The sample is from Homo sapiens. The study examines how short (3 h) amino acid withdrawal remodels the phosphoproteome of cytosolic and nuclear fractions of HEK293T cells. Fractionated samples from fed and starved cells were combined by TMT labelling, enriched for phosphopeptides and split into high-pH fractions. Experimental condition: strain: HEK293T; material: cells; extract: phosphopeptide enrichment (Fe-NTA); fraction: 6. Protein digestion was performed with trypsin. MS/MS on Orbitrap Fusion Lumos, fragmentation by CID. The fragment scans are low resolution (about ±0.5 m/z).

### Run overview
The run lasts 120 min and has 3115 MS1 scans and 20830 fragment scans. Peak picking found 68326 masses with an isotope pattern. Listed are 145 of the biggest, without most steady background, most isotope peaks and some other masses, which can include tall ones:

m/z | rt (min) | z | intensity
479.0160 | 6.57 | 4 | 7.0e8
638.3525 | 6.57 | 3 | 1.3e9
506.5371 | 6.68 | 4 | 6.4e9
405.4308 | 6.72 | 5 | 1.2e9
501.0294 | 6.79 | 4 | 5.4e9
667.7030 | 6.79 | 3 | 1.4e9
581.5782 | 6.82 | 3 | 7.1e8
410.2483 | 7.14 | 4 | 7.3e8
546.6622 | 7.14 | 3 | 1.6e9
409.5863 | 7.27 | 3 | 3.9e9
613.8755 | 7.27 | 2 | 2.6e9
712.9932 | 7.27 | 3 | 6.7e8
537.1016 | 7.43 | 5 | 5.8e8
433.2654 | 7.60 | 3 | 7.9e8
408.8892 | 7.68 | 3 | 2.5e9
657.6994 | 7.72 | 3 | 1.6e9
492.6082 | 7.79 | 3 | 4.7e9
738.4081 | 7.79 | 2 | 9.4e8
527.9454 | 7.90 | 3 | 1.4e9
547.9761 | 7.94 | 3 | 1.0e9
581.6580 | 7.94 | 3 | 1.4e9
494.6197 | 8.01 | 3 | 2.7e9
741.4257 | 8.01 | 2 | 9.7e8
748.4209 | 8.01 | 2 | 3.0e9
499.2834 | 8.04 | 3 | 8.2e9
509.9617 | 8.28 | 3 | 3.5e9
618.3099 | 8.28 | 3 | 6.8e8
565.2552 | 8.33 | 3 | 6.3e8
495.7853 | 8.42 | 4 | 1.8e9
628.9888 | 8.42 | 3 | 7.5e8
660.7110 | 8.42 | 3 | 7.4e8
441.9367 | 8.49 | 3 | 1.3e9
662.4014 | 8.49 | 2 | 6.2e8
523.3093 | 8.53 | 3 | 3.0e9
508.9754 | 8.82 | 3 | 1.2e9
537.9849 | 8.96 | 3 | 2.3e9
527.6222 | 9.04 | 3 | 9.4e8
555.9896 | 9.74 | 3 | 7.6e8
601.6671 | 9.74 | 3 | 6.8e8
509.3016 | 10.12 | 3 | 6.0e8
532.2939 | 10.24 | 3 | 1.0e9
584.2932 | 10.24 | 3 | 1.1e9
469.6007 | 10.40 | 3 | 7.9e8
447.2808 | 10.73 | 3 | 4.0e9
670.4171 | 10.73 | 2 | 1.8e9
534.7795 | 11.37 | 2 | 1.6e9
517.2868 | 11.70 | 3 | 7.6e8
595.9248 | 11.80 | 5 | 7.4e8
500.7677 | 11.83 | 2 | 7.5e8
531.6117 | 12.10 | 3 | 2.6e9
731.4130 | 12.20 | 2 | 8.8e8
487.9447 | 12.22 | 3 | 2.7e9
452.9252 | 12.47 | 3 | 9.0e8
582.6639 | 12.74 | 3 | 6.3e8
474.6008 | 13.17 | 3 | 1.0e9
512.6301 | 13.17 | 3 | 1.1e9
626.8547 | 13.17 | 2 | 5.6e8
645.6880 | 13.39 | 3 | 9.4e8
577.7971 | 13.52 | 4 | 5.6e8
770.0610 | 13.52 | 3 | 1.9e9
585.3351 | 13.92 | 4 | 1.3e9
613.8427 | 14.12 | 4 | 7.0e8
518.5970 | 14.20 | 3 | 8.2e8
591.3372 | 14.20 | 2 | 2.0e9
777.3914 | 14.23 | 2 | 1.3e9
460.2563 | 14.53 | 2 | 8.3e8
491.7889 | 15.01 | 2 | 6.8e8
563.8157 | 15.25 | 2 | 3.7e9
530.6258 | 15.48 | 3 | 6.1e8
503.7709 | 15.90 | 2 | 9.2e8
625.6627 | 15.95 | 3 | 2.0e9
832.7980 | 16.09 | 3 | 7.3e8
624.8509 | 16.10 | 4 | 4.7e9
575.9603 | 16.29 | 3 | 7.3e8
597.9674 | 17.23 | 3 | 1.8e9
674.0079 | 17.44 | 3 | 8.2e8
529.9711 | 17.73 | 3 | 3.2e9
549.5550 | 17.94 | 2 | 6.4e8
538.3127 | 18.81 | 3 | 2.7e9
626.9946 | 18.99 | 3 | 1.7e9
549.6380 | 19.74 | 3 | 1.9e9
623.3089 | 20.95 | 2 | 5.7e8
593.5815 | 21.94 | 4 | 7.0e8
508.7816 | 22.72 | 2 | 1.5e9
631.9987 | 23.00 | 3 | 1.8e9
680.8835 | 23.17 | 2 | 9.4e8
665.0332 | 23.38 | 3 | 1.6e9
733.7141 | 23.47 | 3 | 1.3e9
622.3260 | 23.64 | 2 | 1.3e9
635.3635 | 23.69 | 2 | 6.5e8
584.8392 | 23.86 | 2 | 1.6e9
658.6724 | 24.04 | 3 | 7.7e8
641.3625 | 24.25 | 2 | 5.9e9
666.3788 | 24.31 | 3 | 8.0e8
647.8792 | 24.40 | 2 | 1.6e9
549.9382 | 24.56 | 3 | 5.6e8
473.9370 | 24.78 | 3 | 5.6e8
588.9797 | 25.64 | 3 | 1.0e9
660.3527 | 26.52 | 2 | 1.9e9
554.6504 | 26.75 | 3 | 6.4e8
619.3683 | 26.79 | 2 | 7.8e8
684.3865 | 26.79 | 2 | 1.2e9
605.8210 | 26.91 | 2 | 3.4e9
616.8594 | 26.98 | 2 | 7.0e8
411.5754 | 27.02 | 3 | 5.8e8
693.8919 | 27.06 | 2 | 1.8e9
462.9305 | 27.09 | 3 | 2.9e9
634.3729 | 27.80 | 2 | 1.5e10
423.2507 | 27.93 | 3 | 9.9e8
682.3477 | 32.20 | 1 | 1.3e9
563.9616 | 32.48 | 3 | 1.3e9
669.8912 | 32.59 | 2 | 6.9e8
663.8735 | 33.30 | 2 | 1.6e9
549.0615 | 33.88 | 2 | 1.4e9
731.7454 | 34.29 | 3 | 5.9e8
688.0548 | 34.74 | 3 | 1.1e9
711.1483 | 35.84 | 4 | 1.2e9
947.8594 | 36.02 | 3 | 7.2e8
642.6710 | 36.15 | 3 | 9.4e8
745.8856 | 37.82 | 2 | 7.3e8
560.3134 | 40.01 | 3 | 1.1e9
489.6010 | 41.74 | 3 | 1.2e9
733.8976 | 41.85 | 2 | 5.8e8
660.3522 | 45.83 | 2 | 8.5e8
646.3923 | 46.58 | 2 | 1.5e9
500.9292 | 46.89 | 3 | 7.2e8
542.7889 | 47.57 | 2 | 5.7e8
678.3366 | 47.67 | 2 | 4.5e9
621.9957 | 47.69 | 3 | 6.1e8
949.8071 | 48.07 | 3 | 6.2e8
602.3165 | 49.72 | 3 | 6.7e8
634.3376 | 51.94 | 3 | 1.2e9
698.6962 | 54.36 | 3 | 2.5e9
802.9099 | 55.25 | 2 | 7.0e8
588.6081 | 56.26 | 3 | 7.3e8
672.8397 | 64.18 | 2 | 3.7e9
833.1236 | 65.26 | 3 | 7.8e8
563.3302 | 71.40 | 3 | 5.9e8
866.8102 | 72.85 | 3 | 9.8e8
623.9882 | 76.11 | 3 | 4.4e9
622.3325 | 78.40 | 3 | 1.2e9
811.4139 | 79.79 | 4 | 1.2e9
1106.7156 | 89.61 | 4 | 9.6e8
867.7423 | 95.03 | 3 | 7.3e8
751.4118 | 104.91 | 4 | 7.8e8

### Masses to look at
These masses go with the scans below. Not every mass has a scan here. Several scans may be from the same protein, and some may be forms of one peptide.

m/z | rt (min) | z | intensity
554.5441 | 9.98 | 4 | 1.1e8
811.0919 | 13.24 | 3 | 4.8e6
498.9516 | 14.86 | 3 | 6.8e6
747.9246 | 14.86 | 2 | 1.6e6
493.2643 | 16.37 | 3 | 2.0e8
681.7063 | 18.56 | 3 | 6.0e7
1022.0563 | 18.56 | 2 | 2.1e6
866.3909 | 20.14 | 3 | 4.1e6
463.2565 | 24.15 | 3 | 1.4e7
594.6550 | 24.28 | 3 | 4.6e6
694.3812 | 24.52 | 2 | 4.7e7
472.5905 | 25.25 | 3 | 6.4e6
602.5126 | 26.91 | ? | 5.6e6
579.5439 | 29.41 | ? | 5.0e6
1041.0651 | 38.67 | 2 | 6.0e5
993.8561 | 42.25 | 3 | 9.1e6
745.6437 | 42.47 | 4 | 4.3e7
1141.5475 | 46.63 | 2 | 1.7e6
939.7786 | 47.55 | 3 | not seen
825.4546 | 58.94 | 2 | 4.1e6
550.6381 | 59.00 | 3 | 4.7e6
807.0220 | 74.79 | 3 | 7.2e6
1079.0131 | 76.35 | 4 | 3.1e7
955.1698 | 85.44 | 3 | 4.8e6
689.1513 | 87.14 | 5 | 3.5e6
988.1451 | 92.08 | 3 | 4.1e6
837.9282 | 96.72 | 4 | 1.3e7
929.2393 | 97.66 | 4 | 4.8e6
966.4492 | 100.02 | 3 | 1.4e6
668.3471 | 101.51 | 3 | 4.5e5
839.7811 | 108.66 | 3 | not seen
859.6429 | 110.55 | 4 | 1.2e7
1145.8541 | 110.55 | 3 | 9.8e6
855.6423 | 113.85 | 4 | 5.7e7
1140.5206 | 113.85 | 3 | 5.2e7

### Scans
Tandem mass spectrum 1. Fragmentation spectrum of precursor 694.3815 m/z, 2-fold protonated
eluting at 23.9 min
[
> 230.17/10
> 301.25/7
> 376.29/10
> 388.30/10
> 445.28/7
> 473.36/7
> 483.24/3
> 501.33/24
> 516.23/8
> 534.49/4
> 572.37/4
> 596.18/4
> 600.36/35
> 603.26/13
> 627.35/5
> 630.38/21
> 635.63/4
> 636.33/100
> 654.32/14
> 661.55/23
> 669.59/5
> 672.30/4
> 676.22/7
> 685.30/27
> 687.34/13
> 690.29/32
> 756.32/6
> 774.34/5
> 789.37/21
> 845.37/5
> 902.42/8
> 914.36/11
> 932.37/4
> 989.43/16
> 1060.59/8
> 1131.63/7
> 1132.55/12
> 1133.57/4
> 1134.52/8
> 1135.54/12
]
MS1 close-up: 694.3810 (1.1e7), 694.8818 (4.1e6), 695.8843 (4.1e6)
Call: (+229.16)-ASLVSSAS(+79.97)K(+229.16)
P(correct): 0.95
Fragment assignments: 600.36 is b4; 690.29 is y5-H3PO4; 685.30 is precursor-H2O^2; 501.33 is b3; 789.37 is y6-H3PO4; 603.26 is y4-H3PO4; 687.34 is b5; 388.30 is b2; 376.29 is y1; 516.23 is y3-H3PO4; 902.42 is y7-H3PO4; 473.36 is a3; 445.28 is y2-H3PO4; 301.25 is b1; 756.32 is b6-H2O; 845.37 is b7; 774.34 is b6; 572.37 is a4; 483.24 is b3-H2O

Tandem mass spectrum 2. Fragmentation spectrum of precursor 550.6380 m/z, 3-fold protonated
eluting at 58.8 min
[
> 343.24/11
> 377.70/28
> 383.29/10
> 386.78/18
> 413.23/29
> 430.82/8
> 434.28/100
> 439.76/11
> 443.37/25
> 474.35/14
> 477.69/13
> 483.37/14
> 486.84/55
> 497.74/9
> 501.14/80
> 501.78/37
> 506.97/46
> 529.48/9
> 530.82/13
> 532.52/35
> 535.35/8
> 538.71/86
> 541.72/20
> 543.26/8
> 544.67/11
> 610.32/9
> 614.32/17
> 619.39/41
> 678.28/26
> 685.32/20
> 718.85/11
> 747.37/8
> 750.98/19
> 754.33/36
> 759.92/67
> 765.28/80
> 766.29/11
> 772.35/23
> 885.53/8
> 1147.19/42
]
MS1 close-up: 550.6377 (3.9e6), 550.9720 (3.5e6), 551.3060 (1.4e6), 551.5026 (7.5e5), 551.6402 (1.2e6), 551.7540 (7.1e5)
Call: (+229.16)-ALEAASLSQHPPSL
P(correct): 0.99
Fragment assignments: 434.28 is b7-H2O^2; 765.28 is y7; 759.92 is b13^2; 486.84 is b8^2; 619.39 is b10^2; 754.33 is b6-H2O; 413.23 is y4; 678.28 is y6; 443.37 is b7^2; 772.35 is b6; 541.72 is b9-H2O^2; 685.32 is b5; 750.98 is b13-H2O^2; 386.78 is b6^2; 614.32 is b4; 474.35 is y9-H2O^2; 483.37 is y9^2; 477.69 is b8-H2O^2; 439.76 is y8^2; 766.29 is y7 13C; 544.67 is precursor-H2O^3; 343.24 is b5^2; 383.29 is y7^2; 543.26 is b3; 430.82 is y8-H2O^2; 885.53 is b7

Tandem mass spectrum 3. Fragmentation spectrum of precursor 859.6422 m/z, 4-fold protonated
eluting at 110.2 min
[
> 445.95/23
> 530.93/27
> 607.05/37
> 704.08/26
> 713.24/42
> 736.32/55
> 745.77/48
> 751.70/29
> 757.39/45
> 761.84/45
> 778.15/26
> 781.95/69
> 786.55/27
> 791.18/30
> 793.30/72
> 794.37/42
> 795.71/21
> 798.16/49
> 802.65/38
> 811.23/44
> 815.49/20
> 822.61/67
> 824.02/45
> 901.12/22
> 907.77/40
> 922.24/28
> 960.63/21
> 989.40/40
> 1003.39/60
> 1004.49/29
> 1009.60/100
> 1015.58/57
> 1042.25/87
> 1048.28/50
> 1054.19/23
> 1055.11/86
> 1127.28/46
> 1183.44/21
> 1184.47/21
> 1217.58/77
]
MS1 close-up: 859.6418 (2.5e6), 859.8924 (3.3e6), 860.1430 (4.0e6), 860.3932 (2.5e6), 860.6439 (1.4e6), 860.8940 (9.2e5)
Call: (+229.16)-FDPFGPIGTS(+79.97)PPGPNPDHLPPPGYDDM(+15.99)YL
P(correct): 0.50
Next best: (+229.16)-FDPFGPIGT(+79.97)SPPGPNPDHLPPPGYDDM(+15.99)YL (0.10)
Fragment assignments for the leading candidate: 793.30 is b5; 1003.39 is b7; 736.32 is b4; 1127.28 is b19^2; 794.37 is b5 13C; 989.40 is y8; 1004.49 is b7 13C; 530.93 is b8^2; 445.95 is b6^2; 1054.19 is y19^2; 1183.44 is y10

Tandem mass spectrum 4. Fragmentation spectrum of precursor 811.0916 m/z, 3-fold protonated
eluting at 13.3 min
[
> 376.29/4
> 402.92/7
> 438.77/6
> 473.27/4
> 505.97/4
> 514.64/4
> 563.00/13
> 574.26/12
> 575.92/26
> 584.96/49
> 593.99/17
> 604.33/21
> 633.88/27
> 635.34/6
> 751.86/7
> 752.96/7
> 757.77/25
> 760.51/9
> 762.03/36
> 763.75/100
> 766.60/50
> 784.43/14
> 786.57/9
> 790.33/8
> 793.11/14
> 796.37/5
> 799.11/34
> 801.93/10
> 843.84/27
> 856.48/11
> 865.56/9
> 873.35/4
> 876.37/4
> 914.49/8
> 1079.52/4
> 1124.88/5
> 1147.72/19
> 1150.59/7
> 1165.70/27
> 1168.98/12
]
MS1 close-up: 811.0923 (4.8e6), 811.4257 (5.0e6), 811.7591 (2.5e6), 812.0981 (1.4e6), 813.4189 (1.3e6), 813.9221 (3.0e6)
Call: (+229.16)-SATDGNTSTTPPTS(+79.97)AK(+229.16)K(+229.16)
P(correct): 0.65
Next best: (+229.16)-SATDGNTSTTPPT(+79.97)SAK(+229.16)K(+229.16) (0.20); (+229.16)-SATDGNTSTT(+79.97)PPTSAK(+229.16)K(+229.16) (0.10)
Fragment assignments for the leading candidate: 633.88 is y7^2; 1165.70 is b10; 604.33 is b4; 574.26 is b10-H2O^2; 786.57 is y3-H2O; 865.56 is y13-H3PO4^2; 914.49 is y13^2; 402.92 is y3^2; 635.34 is y8-H3PO4^2; 438.77 is b7^2; 473.27 is b8-H2O^2; 876.37 is b7; 376.29 is y1

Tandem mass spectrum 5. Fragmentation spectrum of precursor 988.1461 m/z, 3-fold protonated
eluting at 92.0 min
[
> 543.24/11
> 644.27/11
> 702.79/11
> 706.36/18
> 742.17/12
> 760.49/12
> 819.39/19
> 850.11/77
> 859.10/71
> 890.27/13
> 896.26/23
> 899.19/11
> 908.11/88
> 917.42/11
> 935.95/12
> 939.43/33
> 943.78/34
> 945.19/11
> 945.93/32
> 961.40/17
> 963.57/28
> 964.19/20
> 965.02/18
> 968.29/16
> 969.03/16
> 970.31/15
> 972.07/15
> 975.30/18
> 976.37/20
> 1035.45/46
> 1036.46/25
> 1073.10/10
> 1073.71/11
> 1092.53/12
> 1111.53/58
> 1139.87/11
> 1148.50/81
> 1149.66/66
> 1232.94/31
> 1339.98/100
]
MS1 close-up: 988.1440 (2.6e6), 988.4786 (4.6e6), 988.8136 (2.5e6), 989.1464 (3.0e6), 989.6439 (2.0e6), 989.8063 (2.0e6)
Call: (+229.16)-ELAYLSELPPTPLHVSEDSSS(+79.97)PER
P(correct): 0.65
Next best: (+229.16)-ELAYLSELPPTPLHVSEDSS(+79.97)SPER (0.15); (+229.16)-ELAYLSELPPTPLHVSEDS(+79.97)SSPER (0.10)
Fragment assignments for the leading candidate: 908.11 is y16^2; 1148.50 is b8; 859.10 is y15^2 or y16-H3PO4^2; 1149.66 is b8 13C; 1111.53 is b18^2; 1035.45 is b7; 945.93 is b15^2; 1232.94 is b21-H3PO4^2; 1036.46 is b7 13C; 896.26 is b14^2; 964.19 is y17^2; 819.39 is b5; 975.30 is y9-H3PO4; 706.36 is b4; 968.29 is y8-H2O; 742.17 is y6; 760.49 is y13^2; 644.27 is y6-H3PO4; 543.24 is b3

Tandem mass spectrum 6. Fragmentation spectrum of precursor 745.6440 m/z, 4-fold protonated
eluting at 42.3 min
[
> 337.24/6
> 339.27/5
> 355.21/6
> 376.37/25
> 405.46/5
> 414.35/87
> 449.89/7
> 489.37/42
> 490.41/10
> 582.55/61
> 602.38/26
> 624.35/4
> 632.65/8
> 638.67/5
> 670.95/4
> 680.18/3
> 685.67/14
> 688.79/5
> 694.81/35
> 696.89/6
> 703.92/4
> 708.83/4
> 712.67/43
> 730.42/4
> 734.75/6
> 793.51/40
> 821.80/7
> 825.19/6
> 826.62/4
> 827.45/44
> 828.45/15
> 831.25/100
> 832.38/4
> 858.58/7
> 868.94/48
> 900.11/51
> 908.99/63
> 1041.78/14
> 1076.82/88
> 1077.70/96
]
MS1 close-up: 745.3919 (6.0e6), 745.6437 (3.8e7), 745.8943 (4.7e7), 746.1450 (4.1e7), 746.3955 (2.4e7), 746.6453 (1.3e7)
Call: (+229.16)-K(+229.16)RESESES(+79.97)DETPPAAPQLIK(+229.16)
P(correct): 0.30
Next best: (+229.16)-K(+229.16)RESES(+79.97)ESDETPPAAPQLIK(+229.16) (0.30); (+229.16)-K(+229.16)RESESESDET(+79.97)PPAAPQLIK(+229.16) (0.25); (+229.16)-K(+229.16)RES(+79.97)ESESDETPPAAPQLIK(+229.16) (0.15)
Fragment assignments for the leading candidate: 831.25 is b18^3; 1076.82 is b16-H3PO4^2 or b15^2; 414.35 is y5^2; 908.99 is b11^2; 582.55 is y9^2; 900.11 is b11-H2O^2; 868.94 is b19^3; 827.45 is y5; 489.37 is y2; 793.51 is b17^3; 694.81 is b14^3; 602.38 is y3; 376.37 is y1; 828.45 is y5 13C; 685.67 is b15-H3PO4^3; 1041.78 is b14^2; 490.41 is y2 13C; 858.58 is b10^2; 449.89 is y6^2; 730.42 is y4

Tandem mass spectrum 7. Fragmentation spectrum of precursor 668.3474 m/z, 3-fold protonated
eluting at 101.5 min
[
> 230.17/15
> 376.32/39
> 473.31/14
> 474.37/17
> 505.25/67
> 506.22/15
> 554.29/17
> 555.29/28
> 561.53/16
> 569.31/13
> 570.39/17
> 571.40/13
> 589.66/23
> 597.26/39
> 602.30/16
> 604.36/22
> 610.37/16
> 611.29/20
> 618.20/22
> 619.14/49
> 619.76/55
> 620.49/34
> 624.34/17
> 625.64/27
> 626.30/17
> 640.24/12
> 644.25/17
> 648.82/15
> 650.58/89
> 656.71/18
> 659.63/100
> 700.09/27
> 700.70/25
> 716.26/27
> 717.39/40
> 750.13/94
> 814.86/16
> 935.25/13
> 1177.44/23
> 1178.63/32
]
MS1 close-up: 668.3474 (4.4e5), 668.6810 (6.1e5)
Call: (+229.16)-IS(+79.97)PQTVWDYVEK(+229.16)
P(correct): 0.60
Next best: (+229.16)-ISPQT(+79.97)VWDYVEK(+229.16) (0.25)
Fragment assignments for the leading candidate: 750.13 is b10^2; 505.25 is y2; 619.14 is b8^2; 717.39 is b4-H2O; 376.32 is y1; 700.70 is b9^2 or b10-H3PO4^2; 604.36 is y3; 814.86 is b11^2; 561.53 is b7^2; 506.22 is y2 13C

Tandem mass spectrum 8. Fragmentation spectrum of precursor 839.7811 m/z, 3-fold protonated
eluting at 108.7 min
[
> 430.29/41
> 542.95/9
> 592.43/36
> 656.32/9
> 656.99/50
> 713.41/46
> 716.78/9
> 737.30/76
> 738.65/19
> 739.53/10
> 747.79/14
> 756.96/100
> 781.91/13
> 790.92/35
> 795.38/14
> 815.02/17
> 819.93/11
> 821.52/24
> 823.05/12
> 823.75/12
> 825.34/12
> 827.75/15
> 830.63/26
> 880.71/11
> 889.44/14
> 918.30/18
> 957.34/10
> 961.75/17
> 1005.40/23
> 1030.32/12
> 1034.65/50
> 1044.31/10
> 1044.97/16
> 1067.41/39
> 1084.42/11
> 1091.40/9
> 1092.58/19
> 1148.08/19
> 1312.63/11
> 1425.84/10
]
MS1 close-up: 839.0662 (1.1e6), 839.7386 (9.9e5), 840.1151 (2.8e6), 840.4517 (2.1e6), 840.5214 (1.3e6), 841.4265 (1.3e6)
Call: (+229.16)-VALLLSEEVELSST(+79.97)PPLPASR
P(correct): 0.90
Next best: (+229.16)-VALLLSEEVELSS(+79.97)TPPLPASR (0.05)
Fragment assignments for the leading candidate: 756.96 is b12^2; 737.30 is y7; 656.99 is b10^2; 713.41 is b11^2; 430.29 is y4; 592.43 is b9^2; 1005.40 is y9; 1092.58 is y10; 918.30 is y8; 1044.97 is b17^2; 747.79 is b12-H2O^2; 781.91 is y14^2; 1312.63 is b10; 1084.42 is b8 or b18-H2O^2; 1425.84 is b11; 542.95 is b8^2 or y5

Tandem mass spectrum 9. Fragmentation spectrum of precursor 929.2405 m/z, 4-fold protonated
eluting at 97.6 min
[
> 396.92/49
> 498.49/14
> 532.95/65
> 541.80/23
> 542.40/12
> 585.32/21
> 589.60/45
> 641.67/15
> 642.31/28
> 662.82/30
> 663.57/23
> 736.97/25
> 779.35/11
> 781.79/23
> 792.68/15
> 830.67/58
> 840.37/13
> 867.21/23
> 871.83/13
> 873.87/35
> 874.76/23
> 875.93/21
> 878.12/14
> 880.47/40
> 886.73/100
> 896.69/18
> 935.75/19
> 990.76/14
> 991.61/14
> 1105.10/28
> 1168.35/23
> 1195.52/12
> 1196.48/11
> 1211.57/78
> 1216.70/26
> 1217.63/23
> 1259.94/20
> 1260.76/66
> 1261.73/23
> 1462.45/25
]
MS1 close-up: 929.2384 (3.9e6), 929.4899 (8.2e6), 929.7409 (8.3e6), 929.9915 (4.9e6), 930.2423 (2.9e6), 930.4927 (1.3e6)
Call: (+229.16)-ILEGPQQSLSGS(+79.97)PLQPIPAS(+79.97)PPPQIPPGLRPR
P(correct): 0.80
Fragment assignments: 886.73 is y16^2 or y17-H3PO4^2; 1211.57 is y23-H3PO4^2; 830.67 is y15^2; 396.92 is y7^2; 662.82 is y12^2; 1105.10 is y20^2; 642.31 is b4; 1216.70 is y22^2; 736.97 is y20^3; 781.79 is y14^2 or y15-H3PO4^2; 541.80 is b8^2; 867.21 is b6; 585.32 is b3; 1259.94 is y23^2; 935.75 is y17^2; 792.68 is y21^3 or y7; 878.12 is y16-H2O^2 or y24^3; 840.37 is y23^3; 1195.52 is b9 or b20^2

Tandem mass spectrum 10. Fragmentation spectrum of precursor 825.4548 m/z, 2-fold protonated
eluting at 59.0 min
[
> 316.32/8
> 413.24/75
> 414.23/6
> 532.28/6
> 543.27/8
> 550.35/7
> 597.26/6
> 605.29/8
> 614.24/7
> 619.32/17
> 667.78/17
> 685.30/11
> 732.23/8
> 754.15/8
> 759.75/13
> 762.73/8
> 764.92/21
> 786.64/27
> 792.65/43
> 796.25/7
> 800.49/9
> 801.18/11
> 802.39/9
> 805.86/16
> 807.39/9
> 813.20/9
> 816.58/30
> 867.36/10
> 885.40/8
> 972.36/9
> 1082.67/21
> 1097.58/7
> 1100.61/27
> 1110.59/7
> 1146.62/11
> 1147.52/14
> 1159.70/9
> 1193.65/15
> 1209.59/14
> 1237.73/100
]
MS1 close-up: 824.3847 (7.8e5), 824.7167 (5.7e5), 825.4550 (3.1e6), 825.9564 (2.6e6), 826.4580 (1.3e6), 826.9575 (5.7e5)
Same neutral mass as scan 2, in a different charge state and at about the same time. Recurring here: that scan's b3, b4, b5, b7 and y4.
Call: (+229.16)-ALEAASLSQHPPSL
P(correct): 0.99
Fragment assignments: 1237.73 is b10; 413.24 is y4; 816.58 is precursor-H2O^2; 1100.61 is b9; 1082.67 is b9-H2O; 1209.59 is a10; 685.30 is b5; 867.36 is b7-H2O; 972.36 is b8; 885.40 is b7; 316.32 is y3; 543.27 is b3; 550.35 is y5; 614.24 is b4; 532.28 is y5-H2O; 597.26 is b4-NH3

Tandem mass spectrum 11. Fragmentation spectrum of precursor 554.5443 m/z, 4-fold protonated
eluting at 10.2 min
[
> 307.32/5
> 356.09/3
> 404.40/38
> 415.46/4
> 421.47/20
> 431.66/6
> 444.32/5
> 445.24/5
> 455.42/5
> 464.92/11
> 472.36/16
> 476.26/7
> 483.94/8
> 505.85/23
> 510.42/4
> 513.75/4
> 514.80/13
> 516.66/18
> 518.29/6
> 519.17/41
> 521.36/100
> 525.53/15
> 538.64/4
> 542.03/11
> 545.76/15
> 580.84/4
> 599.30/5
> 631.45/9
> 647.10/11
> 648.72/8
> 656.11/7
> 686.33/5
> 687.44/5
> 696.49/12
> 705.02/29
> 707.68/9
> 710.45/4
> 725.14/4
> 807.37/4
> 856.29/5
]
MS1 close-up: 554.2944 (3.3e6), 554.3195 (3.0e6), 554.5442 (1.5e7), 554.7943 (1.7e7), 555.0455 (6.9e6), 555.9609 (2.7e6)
Call: (+229.16)-QSPGSTS(+79.97)PK(+229.16)PPHTLSR
P(correct): 0.75
Next best: (+229.16)-QSPGST(+79.97)SPK(+229.16)PPHTLSR (0.15); (+229.16)-QSPGS(+79.97)TSPK(+229.16)PPHTLSR (0.10)
Fragment assignments for the leading candidate: 404.40 is y7^2; 705.02 is b9^2; 421.47 is y9^3; 631.45 is y9^2; 656.11 is b9-H3PO4^2; 476.26 is y4; 445.24 is b2; 856.29 is b7-H3PO4; 307.32 is y5^2; 686.33 is b5; 599.30 is b4; 807.37 is y7; 710.45 is y6

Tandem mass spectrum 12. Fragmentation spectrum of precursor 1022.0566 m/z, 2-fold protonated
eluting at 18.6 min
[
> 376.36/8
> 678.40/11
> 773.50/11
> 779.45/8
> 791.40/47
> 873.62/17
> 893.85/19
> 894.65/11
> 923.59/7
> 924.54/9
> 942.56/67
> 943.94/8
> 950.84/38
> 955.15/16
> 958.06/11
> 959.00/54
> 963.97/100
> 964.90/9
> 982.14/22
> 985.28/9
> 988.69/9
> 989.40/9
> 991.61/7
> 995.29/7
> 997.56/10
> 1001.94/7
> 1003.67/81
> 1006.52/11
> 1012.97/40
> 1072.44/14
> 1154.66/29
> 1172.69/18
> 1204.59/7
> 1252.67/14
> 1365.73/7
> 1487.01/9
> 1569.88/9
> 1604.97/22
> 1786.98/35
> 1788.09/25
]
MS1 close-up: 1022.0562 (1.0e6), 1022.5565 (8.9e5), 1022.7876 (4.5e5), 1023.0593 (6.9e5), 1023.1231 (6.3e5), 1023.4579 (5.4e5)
Call: (+229.16)-GTAGK(+229.16)S(+79.97)PDLSSQK(+229.16)
P(correct): 0.99
Fragment assignments: 1003.67 is y7; 942.56 is b6-H3PO4; 791.40 is y5; 1012.97 is precursor-H2O^2; 1154.66 is b8-H3PO4; 873.62 is b5; 1252.67 is b8; 678.40 is y4; 773.50 is y5-H2O; 1569.88 is b12-H3PO4; 1487.01 is y10-H3PO4; 376.36 is y1; 779.45 is y11-H3PO4^2; 1365.73 is b9

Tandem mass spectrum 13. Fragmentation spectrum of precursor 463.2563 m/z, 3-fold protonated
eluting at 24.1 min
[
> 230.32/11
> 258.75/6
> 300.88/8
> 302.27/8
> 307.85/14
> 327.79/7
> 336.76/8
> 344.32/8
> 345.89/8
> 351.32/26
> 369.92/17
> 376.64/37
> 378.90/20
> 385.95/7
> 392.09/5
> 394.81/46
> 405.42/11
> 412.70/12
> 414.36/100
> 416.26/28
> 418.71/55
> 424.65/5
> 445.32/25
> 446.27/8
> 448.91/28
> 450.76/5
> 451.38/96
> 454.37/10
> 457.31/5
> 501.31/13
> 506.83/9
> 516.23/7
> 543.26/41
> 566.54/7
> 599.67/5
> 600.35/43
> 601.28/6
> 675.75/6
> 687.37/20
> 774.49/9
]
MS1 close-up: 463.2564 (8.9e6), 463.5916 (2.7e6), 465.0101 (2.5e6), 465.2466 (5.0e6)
The same neutral mass as scan 1, in a different charge state and at about the same time. Recurring here: scan 1's b3, b4, b5 and b6.
Call: (+229.16)-ASLVSSAS(+79.97)K(+229.16)
P(correct): 0.90
Next best: (+229.16)-ASLVSS(+79.97)ASK(+229.16) (0.10)
Fragment assignments for the leading candidate: 414.36 is b7-H2O^2; 394.81 is y5^2; 600.35 is b4; 543.26 is y2; 351.32 is y4^2; 445.32 is y2-H3PO4; 378.90 is b6-H2O^2; 687.37 is b5; 307.85 is y3^2; 501.31 is b3; 506.83 is b8^2; 774.49 is b6; 345.89 is y5-H3PO4^2; 446.27 is y2-H3PO4 13C; 344.32 is b5^2; 302.27 is y4-H3PO4^2; 300.88 is b4^2; 516.23 is y3-H3PO4; 601.28 is b4 13C; 258.75 is y3-H3PO4^2

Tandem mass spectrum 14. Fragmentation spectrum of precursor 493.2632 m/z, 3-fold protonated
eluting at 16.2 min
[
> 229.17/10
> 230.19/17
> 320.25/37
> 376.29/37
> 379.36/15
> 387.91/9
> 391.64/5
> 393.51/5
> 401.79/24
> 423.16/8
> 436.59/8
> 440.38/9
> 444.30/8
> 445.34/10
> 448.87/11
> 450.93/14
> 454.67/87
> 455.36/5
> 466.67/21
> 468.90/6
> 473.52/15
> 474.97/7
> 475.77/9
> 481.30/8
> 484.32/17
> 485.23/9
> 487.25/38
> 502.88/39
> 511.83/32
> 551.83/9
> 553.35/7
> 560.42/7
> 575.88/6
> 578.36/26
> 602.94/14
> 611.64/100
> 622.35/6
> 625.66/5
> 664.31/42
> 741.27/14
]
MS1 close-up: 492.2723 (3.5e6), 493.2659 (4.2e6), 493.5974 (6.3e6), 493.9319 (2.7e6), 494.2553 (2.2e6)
Call: no peptide assigned

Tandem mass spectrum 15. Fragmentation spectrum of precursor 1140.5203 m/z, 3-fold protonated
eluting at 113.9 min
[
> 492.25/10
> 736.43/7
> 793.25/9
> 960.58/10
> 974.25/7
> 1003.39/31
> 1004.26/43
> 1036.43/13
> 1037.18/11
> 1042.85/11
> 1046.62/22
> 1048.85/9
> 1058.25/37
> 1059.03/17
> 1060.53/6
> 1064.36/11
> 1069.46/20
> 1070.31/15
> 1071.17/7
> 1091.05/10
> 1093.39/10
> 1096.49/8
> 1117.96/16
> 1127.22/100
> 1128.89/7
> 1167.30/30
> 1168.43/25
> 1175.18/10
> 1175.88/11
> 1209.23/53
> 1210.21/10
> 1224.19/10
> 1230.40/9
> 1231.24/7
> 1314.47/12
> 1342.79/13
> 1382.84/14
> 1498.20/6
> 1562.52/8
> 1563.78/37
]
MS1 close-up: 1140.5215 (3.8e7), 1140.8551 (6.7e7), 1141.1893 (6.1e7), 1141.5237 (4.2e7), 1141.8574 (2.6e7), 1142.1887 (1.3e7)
Call: (+229.16)-FDPFGPIGTS(+79.97)PPGPNPDHLPPPGYDDMYL
P(correct): 0.80
Next best: (+229.16)-FDPFGPIGT(+79.97)SPPGPNPDHLPPPGYDDMYL (0.10)
Fragment assignments for the leading candidate: 1127.22 is b19^2; 1209.23 is y22^2; 1003.39 is b7; 1167.30 is y10; 1168.43 is y10 13C; 1046.62 is y19^2; 1117.96 is b19-H2O^2; 1382.84 is b24^2; 1342.79 is y25^2; 1314.47 is y24^2; 1175.88 is b20^2; 1175.18 is b21-H3PO4^2; 1224.19 is b21^2; 492.25 is b2; 1230.40 is b10-H3PO4; 793.25 is b5; 736.43 is b4; 1231.24 is b10-H3PO4 13C; 1060.53 is b8

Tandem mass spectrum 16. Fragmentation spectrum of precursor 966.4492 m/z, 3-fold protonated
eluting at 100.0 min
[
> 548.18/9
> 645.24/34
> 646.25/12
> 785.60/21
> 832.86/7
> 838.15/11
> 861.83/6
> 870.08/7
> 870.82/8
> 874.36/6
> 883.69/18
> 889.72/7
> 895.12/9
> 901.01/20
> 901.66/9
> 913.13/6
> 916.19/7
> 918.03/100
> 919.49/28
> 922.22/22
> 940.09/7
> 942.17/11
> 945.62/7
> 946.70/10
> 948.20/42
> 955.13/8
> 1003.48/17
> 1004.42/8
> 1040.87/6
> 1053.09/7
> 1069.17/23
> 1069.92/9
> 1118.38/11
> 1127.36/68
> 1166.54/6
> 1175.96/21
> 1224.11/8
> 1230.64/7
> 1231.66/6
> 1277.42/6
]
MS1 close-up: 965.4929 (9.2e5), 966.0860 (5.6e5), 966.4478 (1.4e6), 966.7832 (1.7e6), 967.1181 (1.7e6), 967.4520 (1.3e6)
Call: (+229.16)-FDPFGPIGTS(+79.97)PPGPNPDHLPPPGYD
P(correct): 0.75
Next best: (+229.16)-FDPFGPIGT(+79.97)SPPGPNPDHLPPPGYD (0.10)
Fragment assignments for the leading candidate: 1127.36 is b19^2; 948.20 is y18^2; 645.24 is y6; 919.49 is y17^2; 1175.96 is b20^2; 785.60 is y15^2; 1003.48 is b7; 646.25 is y6 13C; 1118.38 is b19-H2O^2 or b19-NH3^2; 548.18 is y5; 1053.09 is y20^2; 1230.64 is b10-H3PO4; 1166.54 is b20-H2O^2; 1231.66 is b10-H3PO4 13C

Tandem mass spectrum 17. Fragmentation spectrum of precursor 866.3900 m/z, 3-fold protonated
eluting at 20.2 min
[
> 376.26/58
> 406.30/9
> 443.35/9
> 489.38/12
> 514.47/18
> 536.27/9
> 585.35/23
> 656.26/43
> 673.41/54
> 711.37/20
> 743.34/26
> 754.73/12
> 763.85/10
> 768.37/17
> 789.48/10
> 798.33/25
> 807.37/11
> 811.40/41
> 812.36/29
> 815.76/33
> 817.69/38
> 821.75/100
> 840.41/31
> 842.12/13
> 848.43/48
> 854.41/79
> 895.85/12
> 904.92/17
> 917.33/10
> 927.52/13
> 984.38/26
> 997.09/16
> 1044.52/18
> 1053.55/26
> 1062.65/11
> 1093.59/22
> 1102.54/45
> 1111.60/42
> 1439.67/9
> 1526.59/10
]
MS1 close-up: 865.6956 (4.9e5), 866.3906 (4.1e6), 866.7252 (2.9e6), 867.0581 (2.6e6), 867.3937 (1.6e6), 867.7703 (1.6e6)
Call: (+229.16)-NRSPNGESSS(+79.97)PDSGYLS(+79.97)PK(+229.16)
P(correct): 0.30
Next best: (+229.16)-NRSPNGESSS(+79.97)PDS(+79.97)GYLSPK(+229.16) (0.25); (+229.16)-NRSPNGESSSPDS(+79.97)GYLS(+79.97)PK(+229.16) (0.15)
Fragment assignments for the leading candidate: 376.26 is y1; 1102.54 is b18-H2O^2; 1111.60 is b18^2; 984.38 is b7; 798.33 is b5; 997.09 is y16-H2O^2; 754.73 is y11-H2O^2; 1062.65 is b18-H3PO4^2 or b17^2; 807.37 is y12^2; 763.85 is y11^2 or b13-H3PO4^2; 1526.59 is y11; 1439.67 is y10 or b12-H3PO4; 536.27 is b8^2

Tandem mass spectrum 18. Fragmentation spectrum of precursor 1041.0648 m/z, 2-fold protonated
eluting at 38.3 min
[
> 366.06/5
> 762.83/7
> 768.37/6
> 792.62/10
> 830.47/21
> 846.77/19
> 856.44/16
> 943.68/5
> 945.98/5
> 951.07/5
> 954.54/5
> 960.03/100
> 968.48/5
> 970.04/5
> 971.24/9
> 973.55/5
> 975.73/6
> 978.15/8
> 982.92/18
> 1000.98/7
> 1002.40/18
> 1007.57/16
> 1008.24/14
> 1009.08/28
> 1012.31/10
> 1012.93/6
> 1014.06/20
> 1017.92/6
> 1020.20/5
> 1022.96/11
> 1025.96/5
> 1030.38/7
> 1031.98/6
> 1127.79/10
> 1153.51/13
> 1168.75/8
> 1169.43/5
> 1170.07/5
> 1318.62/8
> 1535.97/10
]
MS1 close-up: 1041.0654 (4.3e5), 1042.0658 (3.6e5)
Call: (+229.16)-M(+15.99)APPVDDLS(+79.97)PK(+229.16)K(+229.16)
P(correct): 0.90
Fragment assignments: 830.47 is y3; 856.44 is b6; 1153.51 is b9-H3PO4; 1127.79 is y6-H3PO4; 1535.97 is y10-H3PO4; 971.24 is b7; 768.37 is y10-H3PO4^2; 1031.98 is precursor-H2O^2

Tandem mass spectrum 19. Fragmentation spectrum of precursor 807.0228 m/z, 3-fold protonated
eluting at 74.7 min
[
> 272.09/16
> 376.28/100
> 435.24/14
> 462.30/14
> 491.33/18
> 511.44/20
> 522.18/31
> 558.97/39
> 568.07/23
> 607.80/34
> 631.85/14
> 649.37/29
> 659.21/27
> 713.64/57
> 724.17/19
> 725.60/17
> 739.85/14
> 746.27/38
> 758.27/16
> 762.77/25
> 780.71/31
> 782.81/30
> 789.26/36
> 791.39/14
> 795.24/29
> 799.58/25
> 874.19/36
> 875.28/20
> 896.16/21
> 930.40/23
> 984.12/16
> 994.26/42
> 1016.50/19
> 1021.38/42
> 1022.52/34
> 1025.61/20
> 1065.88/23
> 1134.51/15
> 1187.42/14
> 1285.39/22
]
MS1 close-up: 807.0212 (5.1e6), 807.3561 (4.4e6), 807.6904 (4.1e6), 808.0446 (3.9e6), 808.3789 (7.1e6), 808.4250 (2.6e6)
Call: (+229.16)-YS(+79.97)FDGDYGALFQSHSYPR
P(correct): 0.99
Fragment assignments: 713.64 is y12^2; 994.26 is b6; 1021.38 is y8; 746.27 is y6; 874.19 is y7; 607.80 is b8^2; 1022.52 is y8 13C; 522.18 is y4; 659.21 is y5; 799.58 is y14^2; 568.07 is y9^2; 1065.88 is b16-NH3^2 or b16-H2O^2; 930.40 is y16^2; 1285.39 is b9; 1025.61 is b16-H3PO4^2; 511.44 is y8^2; 875.28 is y7 13C; 724.17 is b4-H3PO4 or b11-H3PO4^2; 272.09 is y2; 1134.51 is y9; 435.24 is y3; 631.85 is y11^2; 1187.42 is b9-H3PO4

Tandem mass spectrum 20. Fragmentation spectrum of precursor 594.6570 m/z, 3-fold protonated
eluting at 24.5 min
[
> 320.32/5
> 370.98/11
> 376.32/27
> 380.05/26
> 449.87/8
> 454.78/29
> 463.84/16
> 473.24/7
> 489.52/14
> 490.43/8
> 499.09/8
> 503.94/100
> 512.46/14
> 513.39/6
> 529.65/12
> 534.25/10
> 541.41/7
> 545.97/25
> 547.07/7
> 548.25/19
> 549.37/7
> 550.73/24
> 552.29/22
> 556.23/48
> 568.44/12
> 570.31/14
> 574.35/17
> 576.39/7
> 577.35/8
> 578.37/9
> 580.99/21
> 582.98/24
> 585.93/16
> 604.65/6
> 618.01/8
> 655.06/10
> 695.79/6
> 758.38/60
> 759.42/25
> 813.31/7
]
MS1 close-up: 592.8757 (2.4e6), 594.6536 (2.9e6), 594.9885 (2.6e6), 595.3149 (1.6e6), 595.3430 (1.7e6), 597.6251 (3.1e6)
Call: (+229.16)-RPSS(+79.97)TSVPLGDK(+229.16)
P(correct): 0.50
Next best: (+229.16)-RPS(+79.97)STSVPLGDK(+229.16) (0.25); (+229.16)-RPSST(+79.97)SVPLGDK(+229.16) (0.10)
Fragment assignments for the leading candidate: 503.94 is b7-H2O^2; 758.38 is y5; 376.32 is y1; 759.42 is y5 13C; 552.29 is b3-H2O or b8-H2O^2; 548.25 is y3; 512.46 is b8-H3PO4^2 or b7^2; 570.31 is b3; 655.06 is b11-H3PO4^2; 618.01 is b9^2; 549.37 is y3 13C; 320.32 is b4-H3PO4^2

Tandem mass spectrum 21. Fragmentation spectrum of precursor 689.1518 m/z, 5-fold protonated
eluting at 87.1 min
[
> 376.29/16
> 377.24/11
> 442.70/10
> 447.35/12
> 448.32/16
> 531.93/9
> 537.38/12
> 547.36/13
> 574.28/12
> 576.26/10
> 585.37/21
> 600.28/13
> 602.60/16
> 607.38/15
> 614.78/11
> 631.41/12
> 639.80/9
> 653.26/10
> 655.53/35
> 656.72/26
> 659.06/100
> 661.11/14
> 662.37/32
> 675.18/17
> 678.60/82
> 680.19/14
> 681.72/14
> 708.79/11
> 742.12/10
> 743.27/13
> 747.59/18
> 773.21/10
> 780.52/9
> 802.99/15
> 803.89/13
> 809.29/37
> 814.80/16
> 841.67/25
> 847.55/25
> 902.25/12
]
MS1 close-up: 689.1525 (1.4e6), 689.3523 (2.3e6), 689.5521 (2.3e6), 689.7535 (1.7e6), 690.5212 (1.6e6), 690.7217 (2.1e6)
Call: (+229.16)-LEITSENGEK(+229.16)S(+79.97)DDGTQDLLHFPTK(+229.16)
P(correct): 0.55
Next best: (+229.16)-LEITS(+79.97)ENGEK(+229.16)SDDGTQDLLHFPTK(+229.16) (0.15); (+229.16)-LEIT(+79.97)SENGEK(+229.16)SDDGTQDLLHFPTK(+229.16) (0.10); (+229.16)-LEITSENGEK(+229.16)SDDGT(+79.97)QDLLHFPTK(+229.16) (0.10)
Fragment assignments for the leading candidate: 585.37 is b3; 376.29 is y1; 574.28 is y3; 780.52 is b10^2

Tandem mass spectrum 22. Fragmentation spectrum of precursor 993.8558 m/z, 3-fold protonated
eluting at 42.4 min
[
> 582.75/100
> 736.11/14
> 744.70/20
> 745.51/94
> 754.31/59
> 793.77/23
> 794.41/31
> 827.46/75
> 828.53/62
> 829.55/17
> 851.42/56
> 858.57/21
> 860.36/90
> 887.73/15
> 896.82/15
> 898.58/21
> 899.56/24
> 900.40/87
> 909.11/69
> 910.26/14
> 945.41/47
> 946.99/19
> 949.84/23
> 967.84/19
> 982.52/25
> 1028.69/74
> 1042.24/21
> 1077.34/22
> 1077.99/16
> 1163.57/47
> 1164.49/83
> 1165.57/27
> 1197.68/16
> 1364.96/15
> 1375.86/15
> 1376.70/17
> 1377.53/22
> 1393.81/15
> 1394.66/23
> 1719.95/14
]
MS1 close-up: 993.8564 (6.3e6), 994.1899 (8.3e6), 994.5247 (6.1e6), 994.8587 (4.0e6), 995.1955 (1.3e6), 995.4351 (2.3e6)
Call: (+229.16)-K(+229.16)RESESES(+79.97)DETPPAAPQLIK(+229.16)
P(correct): 0.45
Next best: (+229.16)-K(+229.16)RESES(+79.97)ESDETPPAAPQLIK(+229.16) (0.30); (+229.16)-K(+229.16)RES(+79.97)ESESDETPPAAPQLIK(+229.16) (0.10); (+229.16)-K(+229.16)RESESESDET(+79.97)PPAAPQLIK(+229.16) (0.05)
Fragment assignments for the leading candidate: 582.75 is y9^2; 860.36 is b11-H3PO4^2; 827.46 is y5; 909.11 is b11^2; 1163.57 is y9; 793.77 is b9^2; 1077.34 is b15^2; 858.57 is b10^2; 898.58 is y6; 744.70 is b9-H3PO4^2 or b16-H2O^3; 1376.70 is y11-NH3; 1393.81 is y11

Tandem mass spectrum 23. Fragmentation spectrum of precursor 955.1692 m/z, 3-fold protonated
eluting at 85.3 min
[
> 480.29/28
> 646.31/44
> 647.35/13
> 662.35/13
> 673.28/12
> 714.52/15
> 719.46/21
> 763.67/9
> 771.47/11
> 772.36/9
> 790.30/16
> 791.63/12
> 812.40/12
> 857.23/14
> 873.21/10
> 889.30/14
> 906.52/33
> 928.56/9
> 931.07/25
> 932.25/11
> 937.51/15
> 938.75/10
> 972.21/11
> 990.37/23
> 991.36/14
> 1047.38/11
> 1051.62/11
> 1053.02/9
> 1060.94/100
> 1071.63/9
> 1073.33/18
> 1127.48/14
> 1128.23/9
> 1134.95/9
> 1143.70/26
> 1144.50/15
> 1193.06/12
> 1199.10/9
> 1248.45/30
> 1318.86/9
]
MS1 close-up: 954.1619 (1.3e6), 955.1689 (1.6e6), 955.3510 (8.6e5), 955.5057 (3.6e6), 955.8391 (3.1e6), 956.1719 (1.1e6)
Call: (+229.16)-HLPS(+79.97)PPLTQEVDLHSIAGPPVPPR
P(correct): 0.95
Fragment assignments: 1060.94 is y20^2; 646.31 is b4-H3PO4; 906.52 is y17^2; 1248.45 is b21^2; 480.29 is b2; 990.37 is y10; 719.46 is y7; 1073.33 is b17^2; 790.30 is y8; 937.51 is b14^2; 1127.48 is y11; 991.36 is y10 13C; 662.35 is y6; 647.35 is b4-H3PO4 13C; 1193.06 is y22^2; 812.40 is b12^2; 1051.62 is b7 or y20-H2O^2; 1199.10 is b21-H3PO4^2 or b20^2; 928.56 is b14-H2O^2

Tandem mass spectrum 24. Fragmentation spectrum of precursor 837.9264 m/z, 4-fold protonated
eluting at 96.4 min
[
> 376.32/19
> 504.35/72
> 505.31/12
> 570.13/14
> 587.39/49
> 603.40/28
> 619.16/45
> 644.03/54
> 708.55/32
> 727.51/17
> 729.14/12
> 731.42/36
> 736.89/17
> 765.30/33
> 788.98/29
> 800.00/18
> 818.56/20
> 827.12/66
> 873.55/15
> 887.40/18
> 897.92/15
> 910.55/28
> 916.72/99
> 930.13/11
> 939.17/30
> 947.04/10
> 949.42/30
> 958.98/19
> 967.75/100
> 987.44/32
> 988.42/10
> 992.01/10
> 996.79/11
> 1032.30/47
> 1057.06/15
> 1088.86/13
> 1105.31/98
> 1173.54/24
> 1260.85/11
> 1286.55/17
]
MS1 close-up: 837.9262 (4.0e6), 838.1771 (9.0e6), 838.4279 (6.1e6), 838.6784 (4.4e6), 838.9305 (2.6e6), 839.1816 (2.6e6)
Call: (+229.16)-AAGAGEDADWLEGGS(+79.97)PVSGQLLAGVQVQK(+229.16)
P(correct): 0.95
Fragment assignments: 967.75 is y17^2; 504.35 is y2; 827.12 is y14^2; 644.03 is b11^2; 587.39 is b10^2; 1032.30 is y18^2; 731.42 is y4; 765.30 is b14^2; 708.55 is b12^2; 987.44 is b9; 939.17 is y16^2; 603.40 is y3; 910.55 is y15^2; 1173.54 is b10; 958.98 is y17-NH3^2 or y17-H2O^2; 376.32 is y1; 800.00 is b15-H3PO4^2; 887.40 is y6; 1286.55 is b11; 736.89 is b13^2; 1088.86 is y19^2; 729.14 is y12^2; 505.31 is y2 13C; 930.13 is y16-H2O^2; 1260.85 is b25-H3PO4^2; 947.04 is b17^2; 988.42 is b9 13C

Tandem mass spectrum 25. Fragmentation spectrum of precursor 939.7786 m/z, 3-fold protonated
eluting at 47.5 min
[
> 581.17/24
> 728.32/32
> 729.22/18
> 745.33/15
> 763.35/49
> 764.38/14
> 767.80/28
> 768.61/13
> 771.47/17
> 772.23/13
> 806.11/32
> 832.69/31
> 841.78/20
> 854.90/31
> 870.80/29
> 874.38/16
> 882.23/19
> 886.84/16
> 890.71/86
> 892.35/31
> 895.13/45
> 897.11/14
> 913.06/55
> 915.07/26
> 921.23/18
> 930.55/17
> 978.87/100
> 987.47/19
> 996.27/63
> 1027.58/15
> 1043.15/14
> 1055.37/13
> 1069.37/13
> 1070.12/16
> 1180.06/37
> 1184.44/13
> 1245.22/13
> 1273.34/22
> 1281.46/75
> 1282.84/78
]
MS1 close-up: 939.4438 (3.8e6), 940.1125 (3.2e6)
Call: (+229.16)-MGYFPTEEK(+229.16)S(+79.97)ETDENSGK(+229.16) via the M+1 peak
P(correct): 0.75
Next best: (+229.16)-MGYFPTEEK(+229.16)SETDENS(+79.97)GK(+229.16) via the M+1 peak (0.10); (+229.16)-MGYFPTEEK(+229.16)SET(+79.97)DENSGK(+229.16) via the M+1 peak (0.05)
Fragment assignments for the leading candidate: 978.87 is b13-H3PO4^2; 996.27 is y13^2 or y14-H3PO4^2; 763.35 is y5; 728.32 is b4; 806.11 is b10-H3PO4^2; 854.90 is b10^2; 767.80 is y10-H3PO4^2 or y16-H3PO4^3; 581.17 is b3; 987.47 is y13-H2O^2; 729.22 is b4 13C; 921.23 is b12-H3PO4^2; 771.47 is b9^2; 1027.58 is b13^2; 745.33 is y5-H2O; 1043.15 is b14-H3PO4^2; 764.38 is y5 13C; 897.11 is y12-H3PO4^2; 1055.37 is b7; 1184.44 is b8

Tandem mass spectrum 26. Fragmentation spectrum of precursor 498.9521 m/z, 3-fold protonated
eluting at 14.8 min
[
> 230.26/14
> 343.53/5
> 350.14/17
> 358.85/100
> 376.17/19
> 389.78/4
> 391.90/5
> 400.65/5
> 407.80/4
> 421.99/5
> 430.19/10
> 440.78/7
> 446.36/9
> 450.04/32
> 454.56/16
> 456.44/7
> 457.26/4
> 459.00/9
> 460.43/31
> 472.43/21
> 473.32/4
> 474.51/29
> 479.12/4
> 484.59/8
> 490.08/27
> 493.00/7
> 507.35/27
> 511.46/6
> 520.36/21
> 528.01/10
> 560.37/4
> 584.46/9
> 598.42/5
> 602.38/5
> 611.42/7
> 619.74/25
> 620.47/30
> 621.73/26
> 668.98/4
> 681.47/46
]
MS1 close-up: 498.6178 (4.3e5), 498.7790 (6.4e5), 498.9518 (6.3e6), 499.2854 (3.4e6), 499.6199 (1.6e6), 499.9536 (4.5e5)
Call: (+229.16)-LSPAT(+79.97)PSRK(+229.16)
P(correct): 0.95
Fragment assignments: 358.85 is y4^2; 681.47 is b5-H3PO4; 376.17 is y1; 430.19 is b2; 528.01 is y8-H3PO4^2; 511.46 is b8-H3PO4^2; 602.38 is y3-NH3; 598.42 is b4; 560.37 is b8^2; 389.78 is b6-H3PO4^2

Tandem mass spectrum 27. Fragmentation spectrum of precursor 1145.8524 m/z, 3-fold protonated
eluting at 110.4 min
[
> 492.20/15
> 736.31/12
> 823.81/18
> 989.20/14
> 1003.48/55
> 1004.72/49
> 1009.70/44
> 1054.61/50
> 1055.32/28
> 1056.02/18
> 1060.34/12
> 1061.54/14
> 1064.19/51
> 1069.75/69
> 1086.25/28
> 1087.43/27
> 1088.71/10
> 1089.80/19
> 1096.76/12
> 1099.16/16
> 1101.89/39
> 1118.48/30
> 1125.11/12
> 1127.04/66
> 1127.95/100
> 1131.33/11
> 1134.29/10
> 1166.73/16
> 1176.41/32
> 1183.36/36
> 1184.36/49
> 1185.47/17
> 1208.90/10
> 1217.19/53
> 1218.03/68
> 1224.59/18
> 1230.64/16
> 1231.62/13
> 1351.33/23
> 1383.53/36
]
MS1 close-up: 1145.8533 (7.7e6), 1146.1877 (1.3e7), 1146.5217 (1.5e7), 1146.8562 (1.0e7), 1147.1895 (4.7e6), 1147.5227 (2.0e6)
Call: (+229.16)-FDPFGPIGTS(+79.97)PPGPNPDHLPPPGYDDM(+15.99)YL
P(correct): 0.80
Next best: (+229.16)-FDPFGPIGT(+79.97)SPPGPNPDHLPPPGYDDM(+15.99)YL (0.10)
Fragment assignments for the leading candidate: 1127.04 is b19^2; 1003.48 is b7; 1217.19 is y22^2; 1054.61 is y19^2; 1183.36 is y10; 1118.48 is b19-NH3^2 or b19-H2O^2; 1086.25 is y9; 823.81 is y14^2; 1166.73 is b20-H2O^2; 1230.64 is b10-H3PO4; 492.20 is b2; 1061.54 is b18-H2O^2; 989.20 is y8; 1231.62 is b10-H3PO4 13C; 1060.34 is b8; 736.31 is b4

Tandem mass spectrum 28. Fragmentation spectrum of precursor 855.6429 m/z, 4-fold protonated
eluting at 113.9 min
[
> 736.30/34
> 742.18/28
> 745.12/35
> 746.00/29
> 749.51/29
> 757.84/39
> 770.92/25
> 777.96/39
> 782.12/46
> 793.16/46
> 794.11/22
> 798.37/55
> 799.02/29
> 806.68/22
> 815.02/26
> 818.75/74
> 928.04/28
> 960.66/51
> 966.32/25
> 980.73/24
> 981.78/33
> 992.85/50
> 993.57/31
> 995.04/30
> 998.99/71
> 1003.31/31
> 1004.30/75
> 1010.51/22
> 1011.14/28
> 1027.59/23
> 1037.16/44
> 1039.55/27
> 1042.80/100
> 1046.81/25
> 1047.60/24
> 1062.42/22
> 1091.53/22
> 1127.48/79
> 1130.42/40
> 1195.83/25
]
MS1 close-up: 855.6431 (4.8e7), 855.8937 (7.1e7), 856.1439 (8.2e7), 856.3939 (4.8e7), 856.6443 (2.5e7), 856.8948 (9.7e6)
Call: (+229.16)-FDPFGPIGTS(+79.97)PPGPNPDHLPPPGYDDMYL
P(correct): 0.65
Next best: (+229.16)-FDPFGPIGT(+79.97)SPPGPNPDHLPPPGYDDMYL (0.10); (+229.16)-FDPFGPIGTSPPGPNPDHLPPPGY(+79.97)DDMYL (0.10); (+229.16)-FDPFGPIGTSPPGPNPDHLPPPGYDDMY(+79.97)L (0.05)
Fragment assignments for the leading candidate: 1127.48 is b19^2; 793.16 is b5; 1130.42 is y20^2; 736.30 is b4; 1003.31 is b7; 1046.81 is y19^2; 794.11 is b5 13C

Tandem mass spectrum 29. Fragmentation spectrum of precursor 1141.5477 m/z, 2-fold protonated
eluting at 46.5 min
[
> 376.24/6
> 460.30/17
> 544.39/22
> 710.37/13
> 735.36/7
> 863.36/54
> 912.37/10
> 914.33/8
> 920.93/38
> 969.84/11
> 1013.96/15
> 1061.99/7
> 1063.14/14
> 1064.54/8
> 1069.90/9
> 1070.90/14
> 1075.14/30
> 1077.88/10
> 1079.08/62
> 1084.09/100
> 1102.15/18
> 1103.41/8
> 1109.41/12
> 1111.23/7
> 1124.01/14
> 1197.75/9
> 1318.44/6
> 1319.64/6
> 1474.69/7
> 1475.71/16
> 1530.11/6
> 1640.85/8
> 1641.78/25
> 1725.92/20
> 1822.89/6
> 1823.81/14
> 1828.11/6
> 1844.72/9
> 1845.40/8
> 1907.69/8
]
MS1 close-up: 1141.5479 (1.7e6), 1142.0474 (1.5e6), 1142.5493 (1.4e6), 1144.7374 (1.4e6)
Call: (+229.16)-DDGSSMSFYVRPS(+79.97)PAK(+229.16)
P(correct): 0.90
Fragment assignments: 863.36 is y14-H3PO4^2; 920.93 is y15-H3PO4^2; 544.39 is y3; 460.30 is b2; 710.37 is y5-H3PO4; 969.84 is y15^2; 912.37 is y14^2; 1640.85 is b13-H3PO4; 1474.69 is b11; 1318.44 is b10; 376.24 is y1; 1319.64 is b10 13C; 1822.89 is y14

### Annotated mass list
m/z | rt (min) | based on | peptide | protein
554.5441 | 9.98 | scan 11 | (+229.16)-QSPGSTS(+79.97)PK(+229.16)PPHTLSR (site uncertain) | RRP8
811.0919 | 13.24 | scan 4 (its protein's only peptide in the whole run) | (+229.16)-SATDGNTSTTPPTS(+79.97)AK(+229.16)K(+229.16) (site uncertain) | CUL4B (rests on one peptide)
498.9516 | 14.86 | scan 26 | (+229.16)-LSPAT(+79.97)PSRK(+229.16) | MORC2
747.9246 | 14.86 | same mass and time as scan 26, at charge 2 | (+229.16)-LSPAT(+79.97)PSRK(+229.16) | MORC2
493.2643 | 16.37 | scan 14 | unlabelled | -
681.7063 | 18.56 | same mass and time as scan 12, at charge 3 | (+229.16)-GTAGK(+229.16)S(+79.97)PDLSSQK(+229.16) | PIKFYVE
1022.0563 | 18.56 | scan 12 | (+229.16)-GTAGK(+229.16)S(+79.97)PDLSSQK(+229.16) | PIKFYVE
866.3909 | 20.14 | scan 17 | (+229.16)-NRSPNGESSS(+79.97)PDSGYLS(+79.97)PK(+229.16) (only a guess) | PALLD, if the peptide is right
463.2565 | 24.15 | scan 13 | (+229.16)-ASLVSSAS(+79.97)K(+229.16) (site uncertain) | CLSPN
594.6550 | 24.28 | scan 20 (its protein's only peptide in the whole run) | (+229.16)-RPSS(+79.97)TSVPLGDK(+229.16) (site uncertain) | NDE1 (rests on one peptide)
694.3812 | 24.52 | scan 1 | (+229.16)-ASLVSSAS(+79.97)K(+229.16) | CLSPN
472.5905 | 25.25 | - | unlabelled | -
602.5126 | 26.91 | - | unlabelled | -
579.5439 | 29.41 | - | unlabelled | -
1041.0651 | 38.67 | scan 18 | (+229.16)-M(+15.99)APPVDDLS(+79.97)PK(+229.16)K(+229.16) | PHF3
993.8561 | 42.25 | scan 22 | (+229.16)-K(+229.16)RESESES(+79.97)DETPPAAPQLIK(+229.16) (site uncertain) | DKC1
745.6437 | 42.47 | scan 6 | (+229.16)-K(+229.16)RESESES(+79.97)DETPPAAPQLIK(+229.16) (site uncertain) | DKC1
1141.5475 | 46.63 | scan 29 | (+229.16)-DDGSSMSFYVRPS(+79.97)PAK(+229.16) | TERF2IP
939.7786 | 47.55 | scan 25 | (+229.16)-MGYFPTEEK(+229.16)S(+79.97)ETDENSGK(+229.16) via the M+1 peak (site uncertain) | CLSPN
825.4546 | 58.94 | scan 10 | (+229.16)-ALEAASLSQHPPSL | RRP8
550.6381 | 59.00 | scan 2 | (+229.16)-ALEAASLSQHPPSL | RRP8
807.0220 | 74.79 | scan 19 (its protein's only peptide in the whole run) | (+229.16)-YS(+79.97)FDGDYGALFQSHSYPR | LRFN1 (rests on one peptide)
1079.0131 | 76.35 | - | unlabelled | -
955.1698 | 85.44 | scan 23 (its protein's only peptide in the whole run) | (+229.16)-HLPS(+79.97)PPLTQEVDLHSIAGPPVPPR | SOS1 (rests on one peptide)
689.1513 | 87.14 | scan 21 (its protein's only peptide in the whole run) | (+229.16)-LEITSENGEK(+229.16)S(+79.97)DDGTQDLLHFPTK(+229.16) (site uncertain) | PRDM10 (rests on one peptide)
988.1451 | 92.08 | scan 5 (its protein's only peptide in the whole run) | (+229.16)-ELAYLSELPPTPLHVSEDSSS(+79.97)PER (site uncertain) | SIRT1 (rests on one peptide)
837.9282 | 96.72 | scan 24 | (+229.16)-AAGAGEDADWLEGGS(+79.97)PVSGQLLAGVQVQK(+229.16) | SLX4
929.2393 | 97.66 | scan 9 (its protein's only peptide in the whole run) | (+229.16)-ILEGPQQSLSGS(+79.97)PLQPIPAS(+79.97)PPPQIPPGLRPR (uncertain) | POLR1G, if the peptide is right (rests on one peptide)
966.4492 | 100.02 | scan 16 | (+229.16)-FDPFGPIGTS(+79.97)PPGPNPDHLPPPGYD (site uncertain) | PSMF1
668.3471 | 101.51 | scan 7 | (+229.16)-IS(+79.97)PQTVWDYVEK(+229.16) (site uncertain) | PHF3
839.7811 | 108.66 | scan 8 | (+229.16)-VALLLSEEVELSST(+79.97)PPLPASR (site uncertain) | SLX4
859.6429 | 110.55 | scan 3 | (+229.16)-FDPFGPIGTS(+79.97)PPGPNPDHLPPPGYDDM(+15.99)YL (only a guess) | PSMF1, if the peptide is right
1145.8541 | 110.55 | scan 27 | (+229.16)-FDPFGPIGTS(+79.97)PPGPNPDHLPPPGYDDM(+15.99)YL (site uncertain) | PSMF1
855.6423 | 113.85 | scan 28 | (+229.16)-FDPFGPIGTS(+79.97)PPGPNPDHLPPPGYDDMYL (site uncertain) | PSMF1
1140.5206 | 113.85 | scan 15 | (+229.16)-FDPFGPIGTS(+79.97)PPGPNPDHLPPPGYDDMYL (site uncertain) | PSMF1

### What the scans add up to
- Scans 1, 13 and 25: 2 peptides of Claspin (CLSPN, Q9HAW4). These scans cover residues 735-752 and 816-824 of its 1339 residues.
- Scans 2, 10 and 11: 2 peptides of Ribosomal RNA-processing protein 8 (RRP8, O43159). These scans cover residues 46-59 and 170-185 of its 456 residues.
- Scans 7 and 18: 2 peptides of PHD finger protein 3 (PHF3, Q92576). These scans cover residues 1125-1136 and 1249-1260 of its 2039 residues.
- Scans 8 and 24: 2 peptides of Structure-specific endonuclease subunit SLX4 (SLX4, Q8IY92). These scans cover residues 487-507 and 870-898 of its 1834 residues.
- Scans 15, 16, 27 and 28: 2 peptides of Proteasome inhibitor PI31 subunit (PSMF1, Q92530). These scans cover residues 243-271 of its 271 residues. Scan 3 may belong here too.